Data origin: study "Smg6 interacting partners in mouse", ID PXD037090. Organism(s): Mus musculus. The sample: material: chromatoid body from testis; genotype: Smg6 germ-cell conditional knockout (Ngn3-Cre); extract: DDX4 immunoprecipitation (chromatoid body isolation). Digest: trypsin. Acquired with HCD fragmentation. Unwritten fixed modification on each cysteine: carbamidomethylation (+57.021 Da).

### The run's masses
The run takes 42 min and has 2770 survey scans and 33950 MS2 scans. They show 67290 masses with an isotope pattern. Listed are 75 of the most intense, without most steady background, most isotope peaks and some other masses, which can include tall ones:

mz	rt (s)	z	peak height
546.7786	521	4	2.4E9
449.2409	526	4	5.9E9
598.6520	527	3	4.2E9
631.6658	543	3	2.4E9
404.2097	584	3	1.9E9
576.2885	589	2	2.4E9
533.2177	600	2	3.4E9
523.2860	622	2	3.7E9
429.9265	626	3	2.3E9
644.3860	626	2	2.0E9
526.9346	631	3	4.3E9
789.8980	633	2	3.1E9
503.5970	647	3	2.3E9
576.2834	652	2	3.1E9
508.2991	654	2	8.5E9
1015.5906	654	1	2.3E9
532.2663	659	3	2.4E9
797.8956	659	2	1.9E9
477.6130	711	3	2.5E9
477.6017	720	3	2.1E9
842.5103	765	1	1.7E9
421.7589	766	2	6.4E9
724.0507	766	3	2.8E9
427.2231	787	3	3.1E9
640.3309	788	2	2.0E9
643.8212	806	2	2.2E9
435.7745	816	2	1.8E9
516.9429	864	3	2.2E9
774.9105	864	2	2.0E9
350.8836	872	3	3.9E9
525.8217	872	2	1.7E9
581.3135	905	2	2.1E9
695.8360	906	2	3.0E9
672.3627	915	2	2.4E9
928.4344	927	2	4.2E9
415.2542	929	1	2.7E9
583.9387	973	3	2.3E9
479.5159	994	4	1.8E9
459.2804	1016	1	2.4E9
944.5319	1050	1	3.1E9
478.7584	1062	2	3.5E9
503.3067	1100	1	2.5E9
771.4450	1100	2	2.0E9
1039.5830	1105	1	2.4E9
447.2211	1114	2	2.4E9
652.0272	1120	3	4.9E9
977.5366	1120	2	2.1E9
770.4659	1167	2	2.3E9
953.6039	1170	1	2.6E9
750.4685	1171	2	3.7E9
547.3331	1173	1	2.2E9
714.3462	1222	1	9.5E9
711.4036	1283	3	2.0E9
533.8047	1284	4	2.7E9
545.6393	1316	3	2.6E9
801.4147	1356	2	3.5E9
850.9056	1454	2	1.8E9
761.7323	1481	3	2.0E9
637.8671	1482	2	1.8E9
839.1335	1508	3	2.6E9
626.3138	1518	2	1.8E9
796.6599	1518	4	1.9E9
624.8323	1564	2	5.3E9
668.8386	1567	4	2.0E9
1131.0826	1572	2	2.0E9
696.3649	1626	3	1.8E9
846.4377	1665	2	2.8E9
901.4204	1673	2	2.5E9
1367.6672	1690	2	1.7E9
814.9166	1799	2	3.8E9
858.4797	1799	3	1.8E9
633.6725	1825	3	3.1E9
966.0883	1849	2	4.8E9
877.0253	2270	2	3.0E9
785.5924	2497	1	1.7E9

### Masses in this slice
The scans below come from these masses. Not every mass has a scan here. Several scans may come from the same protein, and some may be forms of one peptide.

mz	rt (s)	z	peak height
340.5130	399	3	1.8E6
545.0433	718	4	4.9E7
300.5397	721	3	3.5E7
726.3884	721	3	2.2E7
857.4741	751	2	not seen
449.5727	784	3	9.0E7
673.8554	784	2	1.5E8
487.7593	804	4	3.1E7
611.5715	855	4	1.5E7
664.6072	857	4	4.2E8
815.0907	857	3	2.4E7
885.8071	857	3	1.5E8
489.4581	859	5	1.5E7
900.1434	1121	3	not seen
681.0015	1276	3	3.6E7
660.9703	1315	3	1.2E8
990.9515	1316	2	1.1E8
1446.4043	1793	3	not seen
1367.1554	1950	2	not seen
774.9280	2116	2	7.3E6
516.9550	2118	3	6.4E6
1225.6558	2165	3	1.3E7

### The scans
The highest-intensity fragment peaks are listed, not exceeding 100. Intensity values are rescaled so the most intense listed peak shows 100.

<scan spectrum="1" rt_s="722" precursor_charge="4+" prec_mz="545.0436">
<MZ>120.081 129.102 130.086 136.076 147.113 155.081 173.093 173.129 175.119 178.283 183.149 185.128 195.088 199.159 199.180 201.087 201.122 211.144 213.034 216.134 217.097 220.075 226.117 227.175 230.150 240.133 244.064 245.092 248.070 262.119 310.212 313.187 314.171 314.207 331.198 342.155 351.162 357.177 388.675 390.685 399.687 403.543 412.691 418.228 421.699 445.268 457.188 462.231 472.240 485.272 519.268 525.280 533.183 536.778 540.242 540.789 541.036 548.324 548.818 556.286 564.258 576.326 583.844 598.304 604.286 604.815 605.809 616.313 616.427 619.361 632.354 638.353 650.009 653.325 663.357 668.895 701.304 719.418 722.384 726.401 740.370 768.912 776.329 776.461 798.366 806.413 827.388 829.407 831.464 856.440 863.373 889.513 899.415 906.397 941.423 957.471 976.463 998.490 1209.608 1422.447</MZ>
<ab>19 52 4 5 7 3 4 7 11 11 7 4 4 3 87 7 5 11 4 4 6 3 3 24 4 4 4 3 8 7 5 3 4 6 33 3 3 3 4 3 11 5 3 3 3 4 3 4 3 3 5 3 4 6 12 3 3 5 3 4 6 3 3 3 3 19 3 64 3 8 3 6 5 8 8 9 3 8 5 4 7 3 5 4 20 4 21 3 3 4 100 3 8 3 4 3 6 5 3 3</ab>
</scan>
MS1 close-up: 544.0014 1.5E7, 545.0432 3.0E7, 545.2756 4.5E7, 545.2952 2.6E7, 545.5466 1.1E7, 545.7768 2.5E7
Best hit: TKGPDAASKLPLVTPHTQCR, probable
Fragment annotation: 175.119 [y1], 230.150 [b2], 342.155 [y5-H2O++], 351.162 [y5++], 390.685 [y6-H2O++], 399.687 [y6++], 403.543 [y10+++], 485.272 [b10++], 525.280 [b11-NH3++], 540.789 [parent-NH3++++], 541.036 [parent-NH3++++ M+1], 556.286 [y9++], 564.258 [y4], 604.815 [y10++], 650.009 [y18+++], 701.304 [y5], 768.912 [y13++], 798.366 [y6], 856.440 [b9], 899.415 [y7], 998.490 [y8]
Apparently also in the isolation window: LISCPGMPSK/2 at m/z 545.28, with 147.113 [y1], 227.175 [b2], 314.207 [b3], 331.198 [y3], 616.313 [y6], 863.373 [y8], 976.463 [y9]

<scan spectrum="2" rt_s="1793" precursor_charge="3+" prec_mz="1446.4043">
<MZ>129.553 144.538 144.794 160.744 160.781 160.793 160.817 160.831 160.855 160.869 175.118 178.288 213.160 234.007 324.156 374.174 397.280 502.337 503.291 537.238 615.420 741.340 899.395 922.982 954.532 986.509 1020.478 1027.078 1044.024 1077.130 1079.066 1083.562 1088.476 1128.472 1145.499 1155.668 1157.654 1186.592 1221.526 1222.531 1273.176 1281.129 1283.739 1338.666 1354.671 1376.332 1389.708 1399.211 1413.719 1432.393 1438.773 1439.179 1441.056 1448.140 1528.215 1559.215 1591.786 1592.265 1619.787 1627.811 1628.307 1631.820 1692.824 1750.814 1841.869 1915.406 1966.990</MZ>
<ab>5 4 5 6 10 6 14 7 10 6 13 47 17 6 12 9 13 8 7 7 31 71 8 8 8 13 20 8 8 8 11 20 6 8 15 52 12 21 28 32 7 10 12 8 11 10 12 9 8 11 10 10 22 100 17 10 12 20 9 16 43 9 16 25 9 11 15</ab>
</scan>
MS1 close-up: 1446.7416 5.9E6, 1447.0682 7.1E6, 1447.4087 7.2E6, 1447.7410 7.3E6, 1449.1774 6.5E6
Best hit: VLLALFCHEPCRPLHQLATDSTFSMEQPGGTLDLTLIR, probable
Fragment annotation: 175.118 [y1], 213.160 [b2], 397.280 [b4], 502.337 [y4], 615.420 [y5], 954.532 [b8], 986.509 [b16++], 1083.562 [b9], 1155.668 [y11], 1186.592 [b20++], 1283.739 [y12], 1591.786 [b27++], 1627.811 [y29++], 1628.307 [y29++ M+1]

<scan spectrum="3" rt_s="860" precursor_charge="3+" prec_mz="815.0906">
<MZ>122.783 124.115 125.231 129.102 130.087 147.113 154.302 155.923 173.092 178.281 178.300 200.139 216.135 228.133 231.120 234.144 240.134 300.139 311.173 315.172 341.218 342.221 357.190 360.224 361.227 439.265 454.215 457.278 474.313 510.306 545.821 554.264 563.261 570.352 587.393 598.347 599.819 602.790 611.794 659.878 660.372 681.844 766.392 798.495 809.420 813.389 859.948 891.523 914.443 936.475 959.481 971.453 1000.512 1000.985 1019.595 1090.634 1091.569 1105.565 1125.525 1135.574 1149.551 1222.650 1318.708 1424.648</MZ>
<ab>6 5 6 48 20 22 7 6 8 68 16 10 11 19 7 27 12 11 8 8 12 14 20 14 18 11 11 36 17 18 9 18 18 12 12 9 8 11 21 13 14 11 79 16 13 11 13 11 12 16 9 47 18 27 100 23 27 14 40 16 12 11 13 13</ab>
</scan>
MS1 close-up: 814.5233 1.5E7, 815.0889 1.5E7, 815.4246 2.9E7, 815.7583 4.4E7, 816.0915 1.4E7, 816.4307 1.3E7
Best hit: AERPGTNSTGPGPMAPPRAPGPLSK, confident
Fragment annotation: 129.102 [y1-H2O], 130.087 [y1-NH3], 147.113 [y1], 173.092 [a2], 216.135 [y2-H2O], 234.144 [y2], 300.139 [int. PMA], 357.190 [b3], 454.215 [int. PGPMA], 510.306 [y10++], 545.821 [y11++], 554.264 [b12-H2O++], 563.261 [b12++], 598.347 [y6], 602.790 [b13-H2O++], 611.794 [b13++], 659.878 [y13++], 809.420 [parent-NH3+++], 813.389 [b8], 914.443 [b9], 971.453 [b10], 1000.512 [b21++], 1019.595 [y10], 1090.634 [y11], 1105.565 [b23++], 1125.525 [b12], 1318.708 [y13], 1424.648 [b15]

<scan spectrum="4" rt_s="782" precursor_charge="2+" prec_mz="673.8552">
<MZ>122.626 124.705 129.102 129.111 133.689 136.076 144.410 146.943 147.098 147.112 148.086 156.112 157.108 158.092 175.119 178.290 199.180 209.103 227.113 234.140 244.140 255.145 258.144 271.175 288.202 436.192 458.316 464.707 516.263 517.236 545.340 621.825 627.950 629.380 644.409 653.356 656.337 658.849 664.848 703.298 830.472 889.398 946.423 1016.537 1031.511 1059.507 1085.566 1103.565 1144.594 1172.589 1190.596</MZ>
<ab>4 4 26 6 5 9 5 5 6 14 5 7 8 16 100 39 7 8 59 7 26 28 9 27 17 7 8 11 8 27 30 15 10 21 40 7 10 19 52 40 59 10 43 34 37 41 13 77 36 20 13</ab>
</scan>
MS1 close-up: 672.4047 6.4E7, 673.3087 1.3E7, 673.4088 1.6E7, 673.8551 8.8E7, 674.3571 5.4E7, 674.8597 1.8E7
Best hit: SRSGEGEVSGLLR, confident
Fragment annotation: 157.108 [y1-H2O], 158.092 [y1-NH3], 175.119 [y1], 227.113 [b2-NH3], 244.140 [b2], 258.144 [int. SGL], 271.175 [y2-NH3], 288.202 [y2], 464.707 [b10-H2O++], 517.236 [b5], 545.340 [y5], 621.825 [y12-NH3++], 644.409 [y6], 664.848 [parent-H2O++], 703.298 [b7], 830.472 [y8], 889.398 [b9], 946.423 [b10], 1016.537 [y10], 1031.511 [a11], 1059.507 [b11], 1085.566 [y11-H2O], 1103.565 [y11], 1144.594 [a12], 1172.589 [b12]

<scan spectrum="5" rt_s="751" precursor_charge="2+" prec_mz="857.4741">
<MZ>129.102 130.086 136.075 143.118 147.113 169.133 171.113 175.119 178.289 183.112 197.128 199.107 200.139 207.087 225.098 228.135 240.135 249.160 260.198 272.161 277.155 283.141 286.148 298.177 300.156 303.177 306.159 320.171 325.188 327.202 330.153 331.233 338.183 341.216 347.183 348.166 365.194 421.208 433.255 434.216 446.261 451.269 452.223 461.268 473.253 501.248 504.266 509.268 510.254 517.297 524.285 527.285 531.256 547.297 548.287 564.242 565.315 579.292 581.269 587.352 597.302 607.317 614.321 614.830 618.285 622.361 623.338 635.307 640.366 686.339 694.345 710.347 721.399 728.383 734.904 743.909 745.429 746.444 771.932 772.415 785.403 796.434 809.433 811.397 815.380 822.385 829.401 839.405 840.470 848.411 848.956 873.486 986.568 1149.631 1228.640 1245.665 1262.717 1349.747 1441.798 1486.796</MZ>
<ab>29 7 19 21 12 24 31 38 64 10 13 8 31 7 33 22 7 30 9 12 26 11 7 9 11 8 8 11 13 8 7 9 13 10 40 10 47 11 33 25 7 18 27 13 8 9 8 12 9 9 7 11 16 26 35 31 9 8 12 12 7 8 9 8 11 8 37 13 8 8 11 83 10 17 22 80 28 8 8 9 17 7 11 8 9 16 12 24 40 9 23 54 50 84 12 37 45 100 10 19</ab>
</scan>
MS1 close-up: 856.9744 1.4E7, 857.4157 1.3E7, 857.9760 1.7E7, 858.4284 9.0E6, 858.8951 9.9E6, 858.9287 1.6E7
Best hit: NIHSLYLQSNKIQR, confident
Fragment annotation: 136.075 [Y immonium], 175.119 [y1], 200.139 [a2], 207.087 [int. HS-H2O], 225.098 [int. HS], 228.135 [b2], 249.160 [int. LY-CO], 277.155 [int. LY], 286.148 [y2-NH3], 303.177 [y2], 320.171 [int. IHS-H2O], 338.183 [int. IHS], 347.183 [b3-H2O], 348.166 [b3-NH3], 365.194 [b3], 434.216 [b4-H2O], 452.223 [b4], 547.297 [b5-H2O], 548.287 [b5-NH3], 565.315 [b5], 734.904 [y12-H2O++], 743.909 [y12++], 745.429 [y6], 848.956 [parent-NH3++], 873.486 [y7], 986.568 [y8], 1149.631 [y9], 1262.717 [y10], 1349.747 [y11], 1486.796 [y12]

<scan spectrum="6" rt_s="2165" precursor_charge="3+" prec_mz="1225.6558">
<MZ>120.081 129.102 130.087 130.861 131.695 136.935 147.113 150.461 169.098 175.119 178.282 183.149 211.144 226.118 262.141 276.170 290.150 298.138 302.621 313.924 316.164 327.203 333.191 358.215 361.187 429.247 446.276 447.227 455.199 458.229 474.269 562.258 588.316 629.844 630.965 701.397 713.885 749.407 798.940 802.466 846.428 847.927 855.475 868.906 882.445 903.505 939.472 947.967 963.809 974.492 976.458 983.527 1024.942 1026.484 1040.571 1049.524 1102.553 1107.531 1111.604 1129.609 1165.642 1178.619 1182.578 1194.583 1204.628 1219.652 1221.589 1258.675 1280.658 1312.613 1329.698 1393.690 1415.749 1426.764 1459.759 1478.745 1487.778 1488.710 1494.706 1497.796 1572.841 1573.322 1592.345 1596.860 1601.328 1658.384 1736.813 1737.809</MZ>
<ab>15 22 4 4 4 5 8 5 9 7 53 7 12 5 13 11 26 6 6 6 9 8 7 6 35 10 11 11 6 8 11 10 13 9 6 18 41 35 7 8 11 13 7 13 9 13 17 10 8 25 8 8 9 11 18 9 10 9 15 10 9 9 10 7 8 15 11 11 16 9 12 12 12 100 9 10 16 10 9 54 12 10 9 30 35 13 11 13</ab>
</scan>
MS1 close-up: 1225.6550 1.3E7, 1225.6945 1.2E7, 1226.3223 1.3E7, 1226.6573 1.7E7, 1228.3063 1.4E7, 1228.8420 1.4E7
Best hit: AAFALGGLGSGFASTKEELSALVAPAFAHTSQVLIDK, confident
Fragment annotation: 120.081 [F immonium], 129.102 [y1-H2O], 130.087 [y1-NH3], 147.113 [y1], 169.098 [int. AP], 262.141 [y2], 290.150 [b3], 316.164 [int. PAF], 333.191 [a4], 358.215 [y6++], 361.187 [b4], 446.276 [a5], 474.269 [b5], 588.316 [b7], 629.844 [y11++], 701.397 [b8], 713.885 [y13++], 749.407 [y14++], 798.940 [y15++], 802.466 [y7], 847.927 [b18++], 855.475 [y16++], 903.505 [y8], 939.472 [b20-NH3++], 947.967 [b20++], 974.492 [b21-H2O++], 1040.571 [y9], 1049.524 [b12], 1102.553 [b13-H2O], 1111.604 [y10], 1219.652 [parent-H2O+++], 1258.675 [y11], 1329.698 [y12], 1415.749 [y27++], 1426.764 [y13], 1478.745 [y29-H2O++], 1487.778 [y29++], 1497.796 [y14], 1572.841 [y31++], 1592.345 [y32-H2O++], 1596.860 [y15], 1601.328 [y32++]

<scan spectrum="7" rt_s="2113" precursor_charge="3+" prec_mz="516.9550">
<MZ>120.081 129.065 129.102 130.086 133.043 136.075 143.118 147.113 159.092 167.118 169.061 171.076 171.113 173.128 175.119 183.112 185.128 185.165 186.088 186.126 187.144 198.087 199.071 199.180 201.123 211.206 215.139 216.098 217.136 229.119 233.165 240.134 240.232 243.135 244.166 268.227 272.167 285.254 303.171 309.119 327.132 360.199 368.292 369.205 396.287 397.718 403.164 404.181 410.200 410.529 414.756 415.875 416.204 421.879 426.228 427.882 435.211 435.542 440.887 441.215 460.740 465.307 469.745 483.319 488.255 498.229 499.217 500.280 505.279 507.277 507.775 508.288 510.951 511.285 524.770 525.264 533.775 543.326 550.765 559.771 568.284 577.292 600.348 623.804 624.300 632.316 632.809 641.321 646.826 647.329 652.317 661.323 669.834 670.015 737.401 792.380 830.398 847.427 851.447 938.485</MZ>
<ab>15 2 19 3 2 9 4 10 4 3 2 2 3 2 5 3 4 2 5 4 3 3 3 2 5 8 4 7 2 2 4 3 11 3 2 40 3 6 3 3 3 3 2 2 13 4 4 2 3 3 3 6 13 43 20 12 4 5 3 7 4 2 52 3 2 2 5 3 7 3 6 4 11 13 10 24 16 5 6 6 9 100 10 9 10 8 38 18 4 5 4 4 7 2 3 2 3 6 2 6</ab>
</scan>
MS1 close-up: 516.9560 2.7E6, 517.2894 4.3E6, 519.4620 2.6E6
Best hit: [+210.1984]-GQSQSGGHGPGGGKK, probable
Fragment annotation: 129.102 [y1-H2O], 130.086 [y1-NH3], 147.113 [y1], 186.126 [int. GK], 198.087 [int. QS-H2O], 216.098 [int. QS], 240.232 [a1], 268.227 [b1], 272.167 [y6++], 368.292 [a2], 369.205 [y8++], 396.287 [b2], 397.718 [y9++], 426.228 [y10++], 427.882 [y14+++], 460.740 [y11-H2O++], 465.307 [b3-H2O], 469.745 [y11++], 483.319 [b3], 510.951 [parent-H2O+++], 511.285 [parent-NH3+++], 524.770 [y12-H2O++], 525.264 [y12-NH3++], 533.775 [y12++], 543.326 [y6], 568.284 [y13-H2O++], 577.292 [y13++], 600.348 [y7], 632.316 [y14-H2O++], 632.809 [y14-NH3++], 641.321 [y14++], 737.401 [y8], 851.447 [y10], 938.485 [y11]

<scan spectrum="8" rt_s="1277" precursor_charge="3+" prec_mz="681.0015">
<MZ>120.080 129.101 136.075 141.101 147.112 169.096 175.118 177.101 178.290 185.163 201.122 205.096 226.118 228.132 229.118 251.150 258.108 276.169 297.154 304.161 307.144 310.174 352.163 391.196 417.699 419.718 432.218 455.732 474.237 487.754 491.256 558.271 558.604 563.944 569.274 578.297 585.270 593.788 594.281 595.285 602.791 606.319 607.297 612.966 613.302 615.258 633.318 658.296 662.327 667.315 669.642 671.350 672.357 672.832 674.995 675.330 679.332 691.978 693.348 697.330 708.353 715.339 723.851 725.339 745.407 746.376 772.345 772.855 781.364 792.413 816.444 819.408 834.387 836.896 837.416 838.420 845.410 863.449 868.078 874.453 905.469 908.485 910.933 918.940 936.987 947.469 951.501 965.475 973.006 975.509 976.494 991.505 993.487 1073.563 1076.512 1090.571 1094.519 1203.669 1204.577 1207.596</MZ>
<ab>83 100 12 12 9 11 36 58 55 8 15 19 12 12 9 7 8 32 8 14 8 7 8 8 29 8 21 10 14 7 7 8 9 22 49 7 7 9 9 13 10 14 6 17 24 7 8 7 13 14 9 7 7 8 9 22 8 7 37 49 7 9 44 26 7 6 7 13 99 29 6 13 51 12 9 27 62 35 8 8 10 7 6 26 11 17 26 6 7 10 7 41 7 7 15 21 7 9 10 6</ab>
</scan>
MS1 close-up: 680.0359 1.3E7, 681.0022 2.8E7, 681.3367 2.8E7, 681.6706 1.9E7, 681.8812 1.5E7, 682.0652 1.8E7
Best hit: GFFKDLEQELHQHQER, confident
Fragment annotation: 120.080 [F immonium], 175.118 [y1], 177.101 [a2], 201.122 [int. DL-CO], 205.096 [b2], 229.118 [int. DL], 251.150 [int. LH], 258.108 [int. EQ], 276.169 [int. FK], 304.161 [y2], 352.163 [b3], 391.196 [int. FKD], 417.699 [y6++], 432.218 [y3], 474.237 [y7++], 563.944 [y13+++], 569.274 [y4], 593.788 [y9-H2O++], 594.281 [y9-NH3++], 595.285 [b5], 602.791 [y9++], 612.966 [y14+++], 613.302 [y14+++ M+1], 658.296 [y10-H2O++], 667.315 [y10++], 672.832 [b11++], 674.995 [parent-H2O+++], 675.330 [parent-NH3+++], 679.332 [y5-H2O], 697.330 [y5], 708.353 [b6], 715.339 [y11-NH3++], 723.851 [y11++], 772.855 [y12-NH3++], 781.364 [y12++], 819.408 [b7-H2O], 834.387 [y6], 836.896 [y13-NH3++], 837.416 [b7], 845.410 [y13++], 918.940 [y14++], 947.469 [y7], 965.475 [b8], 1076.512 [y8], 1094.519 [b9], 1204.577 [y9], 1207.596 [b10]

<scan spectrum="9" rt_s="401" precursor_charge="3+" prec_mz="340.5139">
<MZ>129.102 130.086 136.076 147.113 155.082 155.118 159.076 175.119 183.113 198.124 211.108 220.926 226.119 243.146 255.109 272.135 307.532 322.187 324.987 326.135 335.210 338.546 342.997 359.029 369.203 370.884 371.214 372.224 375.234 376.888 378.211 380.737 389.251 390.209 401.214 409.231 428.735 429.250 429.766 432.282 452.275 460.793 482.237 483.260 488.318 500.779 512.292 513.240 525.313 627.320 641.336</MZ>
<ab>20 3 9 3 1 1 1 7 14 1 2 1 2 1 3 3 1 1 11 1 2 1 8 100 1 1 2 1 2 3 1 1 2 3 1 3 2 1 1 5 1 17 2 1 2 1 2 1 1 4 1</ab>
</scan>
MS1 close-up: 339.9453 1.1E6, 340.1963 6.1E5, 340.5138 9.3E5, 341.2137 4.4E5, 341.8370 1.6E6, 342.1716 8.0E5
Best hit: YTKDHTVR, probable
Fragment annotation: 136.076 [Y immonium], 175.119 [y1], 369.203 [y6-H2O++], 375.234 [y3], 378.211 [y6++], 428.735 [y7++], 512.292 [y4], 627.320 [y5]

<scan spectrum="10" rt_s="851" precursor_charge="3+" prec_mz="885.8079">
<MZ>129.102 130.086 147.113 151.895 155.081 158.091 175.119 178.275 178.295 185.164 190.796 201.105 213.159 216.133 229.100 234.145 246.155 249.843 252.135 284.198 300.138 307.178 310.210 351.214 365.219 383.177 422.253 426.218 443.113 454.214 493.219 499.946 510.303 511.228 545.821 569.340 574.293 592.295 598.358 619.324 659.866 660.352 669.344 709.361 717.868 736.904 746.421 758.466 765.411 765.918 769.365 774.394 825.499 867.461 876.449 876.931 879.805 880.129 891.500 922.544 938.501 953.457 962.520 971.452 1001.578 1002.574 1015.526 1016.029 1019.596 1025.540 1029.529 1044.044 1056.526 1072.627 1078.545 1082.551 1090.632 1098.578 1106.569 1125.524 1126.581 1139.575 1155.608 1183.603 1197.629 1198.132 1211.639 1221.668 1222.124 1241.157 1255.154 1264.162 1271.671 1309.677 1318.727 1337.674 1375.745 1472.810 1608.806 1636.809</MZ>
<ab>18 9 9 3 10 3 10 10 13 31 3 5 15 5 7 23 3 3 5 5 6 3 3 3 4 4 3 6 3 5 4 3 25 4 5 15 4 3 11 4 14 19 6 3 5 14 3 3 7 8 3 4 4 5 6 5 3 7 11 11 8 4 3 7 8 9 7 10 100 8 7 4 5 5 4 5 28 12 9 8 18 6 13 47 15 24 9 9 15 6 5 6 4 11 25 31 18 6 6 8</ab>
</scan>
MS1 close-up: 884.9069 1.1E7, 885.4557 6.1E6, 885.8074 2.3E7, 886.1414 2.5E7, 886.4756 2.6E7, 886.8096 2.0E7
Against scan 3, this peptide measures about 212.15 Da heavier. The two peak together, so the shorter may have broken off the longer in the ion source. The peaks in common include that scan's y2, y6, y10, y10++, y11, y11++, y13 and y13++. Shifted by that mass: that scan's b3 to 569.340 (b5 here), b8 to 1025.540 (b10 here), b9 to 1126.581 (b11 here), b10 to 1183.603 (b12 here), b12 to 1337.674 (b14 here).
Best hit: IVAERPGTNSTGPGPMAPPRAPGPLSK, confident
Fragment annotation: 129.102 [y1-H2O], 130.086 [y1-NH3], 147.113 [y1], 155.081 [int. PG], 185.164 [a2], 201.105 [int. PM-CO], 213.159 [b2], 216.133 [y2-H2O], 229.100 [int. PM], 234.145 [y2], 252.135 [int. PGP], 284.198 [b3], 300.138 [int. PMA], 351.214 [int. PPR], 365.219 [int. PGPL], 383.177 [int. PGPM], 422.253 [int. APPR], 454.214 [int. PGPMA], 510.303 [y10++], 545.821 [y11++], 569.340 [b5], 598.358 [y6], 659.866 [y13++], 669.344 [b14++], 709.361 [b15-NH3++], 717.868 [b15++], 736.904 [y15++], 765.411 [y16++], 765.918 [y16++ M+1], 774.394 [b16-H2O++], 825.499 [y8], 879.805 [parent-H2O+++], 880.129 [parent-NH3+++], 922.544 [y9], 938.501 [b9], 1001.578 [y10-H2O], 1002.574 [y10-NH3], 1019.596 [y10], 1025.540 [b10], 1029.529 [b21++], 1044.044 [y22++], 1072.627 [y11-H2O], 1090.632 [y11], 1106.569 [b23++], 1126.581 [b11], 1155.608 [a12], 1183.603 [b12], 1211.639 [b25++], 1221.668 [y12], 1222.124 [y25++], 1255.154 [b26++], 1271.671 [y26++], 1309.677 [a14], 1318.727 [y13], 1337.674 [b14], 1375.745 [y14], 1472.810 [y15], 1608.806 [a17], 1636.809 [b17]

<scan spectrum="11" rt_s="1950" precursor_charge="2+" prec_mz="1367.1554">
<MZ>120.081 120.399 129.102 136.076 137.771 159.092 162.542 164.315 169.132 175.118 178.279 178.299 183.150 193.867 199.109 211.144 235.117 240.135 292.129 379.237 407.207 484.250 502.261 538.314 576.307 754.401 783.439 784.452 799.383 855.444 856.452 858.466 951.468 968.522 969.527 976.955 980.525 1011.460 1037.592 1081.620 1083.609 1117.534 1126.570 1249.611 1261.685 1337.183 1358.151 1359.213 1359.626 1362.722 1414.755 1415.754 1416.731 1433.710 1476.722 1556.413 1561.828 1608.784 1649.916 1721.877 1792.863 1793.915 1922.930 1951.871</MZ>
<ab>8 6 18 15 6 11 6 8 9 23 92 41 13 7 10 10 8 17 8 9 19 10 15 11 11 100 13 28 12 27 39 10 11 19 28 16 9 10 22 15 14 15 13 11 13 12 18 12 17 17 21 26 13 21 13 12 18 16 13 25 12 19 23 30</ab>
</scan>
Best hit: FGSVQEYEACFGQ[+0.9840]FILTPHIMTR as its M+1 isotope, probable
Fragment annotation: 120.081 [F immonium], 136.076 [Y immonium], 175.118 [y1], 292.129 [b3], 407.207 [y3], 754.401 [y6], 855.444 [y7], 856.452 [y7 M+1], 968.522 [y8], 969.527 [y8 M+1], 1011.460 [b9], 1081.620 [y9], 1358.151 [parent-NH3++], 1414.755 [y12], 1415.754 [y12 M+1], 1561.828 [y13], 1721.877 [y14], 1792.863 [y15]

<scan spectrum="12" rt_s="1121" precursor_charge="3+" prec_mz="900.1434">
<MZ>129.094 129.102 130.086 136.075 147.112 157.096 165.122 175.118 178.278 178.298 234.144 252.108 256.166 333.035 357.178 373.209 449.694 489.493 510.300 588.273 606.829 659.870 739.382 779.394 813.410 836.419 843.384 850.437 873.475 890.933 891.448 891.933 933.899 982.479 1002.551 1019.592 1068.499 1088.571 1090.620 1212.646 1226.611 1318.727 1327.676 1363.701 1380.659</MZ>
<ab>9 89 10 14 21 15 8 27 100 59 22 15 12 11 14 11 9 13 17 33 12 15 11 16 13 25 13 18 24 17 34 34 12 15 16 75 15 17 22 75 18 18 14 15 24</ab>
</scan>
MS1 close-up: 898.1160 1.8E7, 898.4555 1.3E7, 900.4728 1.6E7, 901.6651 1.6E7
Best hit: [+43.0058]-IVAERPGTNSTGPGPMAPPRAPGPLSK, possible
Fragment annotation: 129.102 [a1], 130.086 [y1-NH3], 147.112 [y1], 157.096 [b1], 234.144 [y2], 256.166 [b2], 510.300 [y10++], 659.870 [y13++], 739.382 [b15++], 850.437 [b8-NH3], 1002.551 [y10-NH3], 1019.592 [y10], 1090.620 [y11], 1226.611 [b12], 1318.727 [y13], 1380.659 [b14]

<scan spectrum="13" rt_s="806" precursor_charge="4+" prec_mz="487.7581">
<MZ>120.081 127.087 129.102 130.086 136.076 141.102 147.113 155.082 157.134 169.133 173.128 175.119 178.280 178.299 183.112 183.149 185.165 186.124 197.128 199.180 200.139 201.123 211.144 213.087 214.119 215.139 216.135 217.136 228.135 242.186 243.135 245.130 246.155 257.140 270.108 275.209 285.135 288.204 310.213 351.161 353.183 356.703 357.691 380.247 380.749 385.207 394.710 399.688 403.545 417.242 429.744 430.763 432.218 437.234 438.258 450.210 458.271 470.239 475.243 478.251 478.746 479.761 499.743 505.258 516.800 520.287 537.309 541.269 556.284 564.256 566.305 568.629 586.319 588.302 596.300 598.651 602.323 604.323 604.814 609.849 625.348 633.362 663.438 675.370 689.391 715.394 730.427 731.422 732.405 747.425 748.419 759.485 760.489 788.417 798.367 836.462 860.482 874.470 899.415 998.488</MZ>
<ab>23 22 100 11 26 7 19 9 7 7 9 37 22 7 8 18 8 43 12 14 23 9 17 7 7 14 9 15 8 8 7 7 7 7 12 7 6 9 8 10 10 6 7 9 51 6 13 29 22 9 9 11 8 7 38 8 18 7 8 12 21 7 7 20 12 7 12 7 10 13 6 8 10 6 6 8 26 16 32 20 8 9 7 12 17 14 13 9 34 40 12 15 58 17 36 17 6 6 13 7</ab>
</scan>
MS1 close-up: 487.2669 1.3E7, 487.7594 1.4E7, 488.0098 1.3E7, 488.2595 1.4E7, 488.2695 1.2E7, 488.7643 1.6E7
Against scan 1, this peptide measures about 229.14 Da lighter. Shared peaks include scan 1's y5++, y6, y6++, y7, y8, y9++, y10++ and y10+++.
Best hit: GPDAASKLPLVTPHTQCR, confident
Fragment annotation: 127.087 [a2], 155.082 [b2], 175.119 [y1], 270.108 [b3], 351.161 [y5++], 399.688 [y6++], 403.545 [y10+++], 450.210 [y7++], 499.743 [y8++], 556.284 [y9++], 564.256 [y4], 596.300 [y10-NH3++], 598.651 [y16+++], 604.814 [y10++], 798.367 [y6], 899.415 [y7], 998.488 [y8]

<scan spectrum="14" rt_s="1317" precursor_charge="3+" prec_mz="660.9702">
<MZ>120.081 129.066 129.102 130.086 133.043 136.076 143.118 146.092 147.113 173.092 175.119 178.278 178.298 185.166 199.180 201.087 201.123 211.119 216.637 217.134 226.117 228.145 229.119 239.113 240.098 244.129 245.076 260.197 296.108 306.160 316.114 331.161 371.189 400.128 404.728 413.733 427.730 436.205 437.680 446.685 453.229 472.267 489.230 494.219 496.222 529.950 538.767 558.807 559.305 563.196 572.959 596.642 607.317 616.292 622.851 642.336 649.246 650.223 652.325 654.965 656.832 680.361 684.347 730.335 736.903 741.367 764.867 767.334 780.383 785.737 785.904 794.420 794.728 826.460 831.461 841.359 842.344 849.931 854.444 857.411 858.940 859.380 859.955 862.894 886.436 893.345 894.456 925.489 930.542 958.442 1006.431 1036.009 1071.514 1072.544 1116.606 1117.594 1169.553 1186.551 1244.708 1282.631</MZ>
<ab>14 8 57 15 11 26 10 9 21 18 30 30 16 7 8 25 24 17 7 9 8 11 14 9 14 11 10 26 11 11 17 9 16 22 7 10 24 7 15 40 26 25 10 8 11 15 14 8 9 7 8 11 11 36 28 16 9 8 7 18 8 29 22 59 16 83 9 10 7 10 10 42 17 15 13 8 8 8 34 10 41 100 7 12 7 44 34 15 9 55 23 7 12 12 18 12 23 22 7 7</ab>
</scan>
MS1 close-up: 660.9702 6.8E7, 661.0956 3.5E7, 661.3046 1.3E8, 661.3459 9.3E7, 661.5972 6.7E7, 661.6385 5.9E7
Best hit: QQCYSKDIVENYFMR, confident
Fragment annotation: 120.081 [F immonium], 133.043 [C(cam) immonium], 136.076 [Y immonium], 175.119 [y1], 239.113 [b2-H2O], 240.098 [b2-NH3], 306.160 [y2], 331.161 [int. SKD], 400.128 [b3-NH3], 436.205 [y3-NH3], 446.685 [b7-H2O++], 453.229 [y3], 563.196 [b4-NH3], 616.292 [y4], 649.246 [b5-H2O], 650.223 [b5-NH3], 654.965 [parent-H2O+++], 730.335 [y5], 841.359 [y6-H2O], 842.344 [y6-NH3], 859.380 [y6], 862.894 [y13++], 893.345 [b7-NH3], 958.442 [y7], 1006.431 [b8-NH3], 1186.551 [y9]
Apparently also in the isolation window: ARPFPDGLAEDIDKGEVSARQELK/4 at m/z 661.09, with 147.113 [y1], 228.145 [b2], 260.197 [y2], 472.267 [b4], 684.347 [b6], 741.367 [b7], 925.489 [b9], 930.542 [y8], 1116.606 [y10], 1169.553 [b11]

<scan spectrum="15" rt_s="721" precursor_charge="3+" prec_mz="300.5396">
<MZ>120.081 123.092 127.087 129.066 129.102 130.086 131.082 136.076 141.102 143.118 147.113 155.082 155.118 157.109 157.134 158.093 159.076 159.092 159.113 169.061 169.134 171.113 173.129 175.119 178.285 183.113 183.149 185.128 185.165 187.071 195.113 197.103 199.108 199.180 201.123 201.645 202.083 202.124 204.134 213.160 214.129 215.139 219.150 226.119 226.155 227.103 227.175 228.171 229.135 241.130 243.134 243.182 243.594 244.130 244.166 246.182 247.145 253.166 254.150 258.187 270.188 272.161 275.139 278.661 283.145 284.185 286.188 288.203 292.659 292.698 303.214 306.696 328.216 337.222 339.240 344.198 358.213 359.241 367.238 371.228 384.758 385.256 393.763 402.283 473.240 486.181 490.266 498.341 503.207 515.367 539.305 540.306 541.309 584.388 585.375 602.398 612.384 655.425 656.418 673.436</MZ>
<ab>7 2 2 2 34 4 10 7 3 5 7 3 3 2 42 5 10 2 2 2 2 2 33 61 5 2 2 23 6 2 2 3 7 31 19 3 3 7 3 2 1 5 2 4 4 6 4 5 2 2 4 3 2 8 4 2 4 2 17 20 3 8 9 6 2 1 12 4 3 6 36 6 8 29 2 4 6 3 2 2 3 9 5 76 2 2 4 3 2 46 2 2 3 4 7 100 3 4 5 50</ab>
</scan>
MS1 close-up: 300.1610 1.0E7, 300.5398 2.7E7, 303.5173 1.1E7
Best hit: LLASLVKR, confident
Fragment annotation: 131.082 [int. AS-CO], 157.109 [y1-H2O], 157.134 [int. LA-CO], 158.093 [y1-NH3], 159.076 [int. AS], 173.129 [int. SL-CO], 175.119 [y1], 183.113 [int. SL-H2O], 185.128 [int. LA], 185.165 [int. LV-CO], 199.180 [a2], 201.123 [int. SL], 201.645 [y3++], 213.160 [int. LV], 227.175 [b2], 228.171 [int. VK], 254.150 [int. LAS-H2O], 258.187 [y4++], 272.161 [int. LAS], 286.188 [y2-NH3], 292.698 [y5-H2O++], 303.214 [y2], 328.216 [y6-H2O++], 337.222 [y6++], 367.238 [b4-H2O], 371.228 [int. ASLV], 384.758 [y7-H2O++], 385.256 [y3-NH3], 393.763 [y7++], 402.283 [y3], 498.341 [y4-NH3], 515.367 [y4], 584.388 [y5-H2O], 585.375 [y5-NH3], 602.398 [y5], 655.425 [y6-H2O], 673.436 [y6]

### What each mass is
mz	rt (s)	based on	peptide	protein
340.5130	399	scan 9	YTKDHTVR	Trim28
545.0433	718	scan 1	TKGPDAASKLPLVTPHTQCR	Psmc1
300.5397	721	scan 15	LLASLVKR	Trim28
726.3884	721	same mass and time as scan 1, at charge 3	TKGPDAASKLPLVTPHTQCR	Psmc1
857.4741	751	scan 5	NIHSLYLQSNKIQR	Lrrc46
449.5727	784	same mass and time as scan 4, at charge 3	SRSGEGEVSGLLR	Trim28
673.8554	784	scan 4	SRSGEGEVSGLLR	Trim28
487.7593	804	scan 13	GPDAASKLPLVTPHTQCR	Psmc1
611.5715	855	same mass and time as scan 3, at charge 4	AERPGTNSTGPGPMAPPRAPGPLSK	Trim28
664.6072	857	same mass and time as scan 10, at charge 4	IVAERPGTNSTGPGPMAPPRAPGPLSK	Trim28
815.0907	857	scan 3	AERPGTNSTGPGPMAPPRAPGPLSK	Trim28
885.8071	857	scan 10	IVAERPGTNSTGPGPMAPPRAPGPLSK	Trim28
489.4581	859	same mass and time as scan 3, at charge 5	AERPGTNSTGPGPMAPPRAPGPLSK	Trim28
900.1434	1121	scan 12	[+43.0058]-IVAERPGTNSTGPGPMAPPRAPGPLSK (only a guess)	Trim28, if the peptide is right
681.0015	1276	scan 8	GFFKDLEQELHQHQER	Lrrc46
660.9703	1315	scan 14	QQCYSKDIVENYFMR	Trim28
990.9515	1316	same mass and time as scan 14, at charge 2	QQCYSKDIVENYFMR	Trim28
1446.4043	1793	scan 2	VLLALFCHEPCRPLHQLATDSTFSMEQPGGTLDLTLIR	Trim28
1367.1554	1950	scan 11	FGSVQEYEACFGQ[+0.9840]FILTPHIMTR as its M+1 isotope	Cad
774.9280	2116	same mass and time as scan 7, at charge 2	[+210.1984]-GQSQSGGHGPGGGKK	Psmc1
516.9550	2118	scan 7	[+210.1984]-GQSQSGGHGPGGGKK	Psmc1
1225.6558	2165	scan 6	AAFALGGLGSGFASTKEELSALVAPAFAHTSQVLIDK	Cad

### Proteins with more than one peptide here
- Scans 1, 7 and 13: 3 peptides of 26S proteasome regulatory subunit 4 (Psmc1, P62192). These scans cover residues 2-16 and 40-59 of its 440 residues.
- Scans 2, 3, 4, 9, 10, 14 and 15: 7 peptides of Transcription intermediary factor 1-beta (Trim28, Q62318). These scans cover residues 123-137, 187-194, 256-263, 409-435, 471-483 and 707-744 of its 834 residues. Scan 12 may belong here too.
- Scans 5 and 8: 2 peptides of Leucine-rich repeat-containing protein 46 (Lrrc46, Q9DAP0). These scans cover residues 71-84 and 204-219 of its 323 residues.
- Scans 6 and 11: 2 peptides of Multifunctional protein CAD (Cad, B2RQC6). These scans cover residues 556-592 and 2152-2174 of its 2225 residues.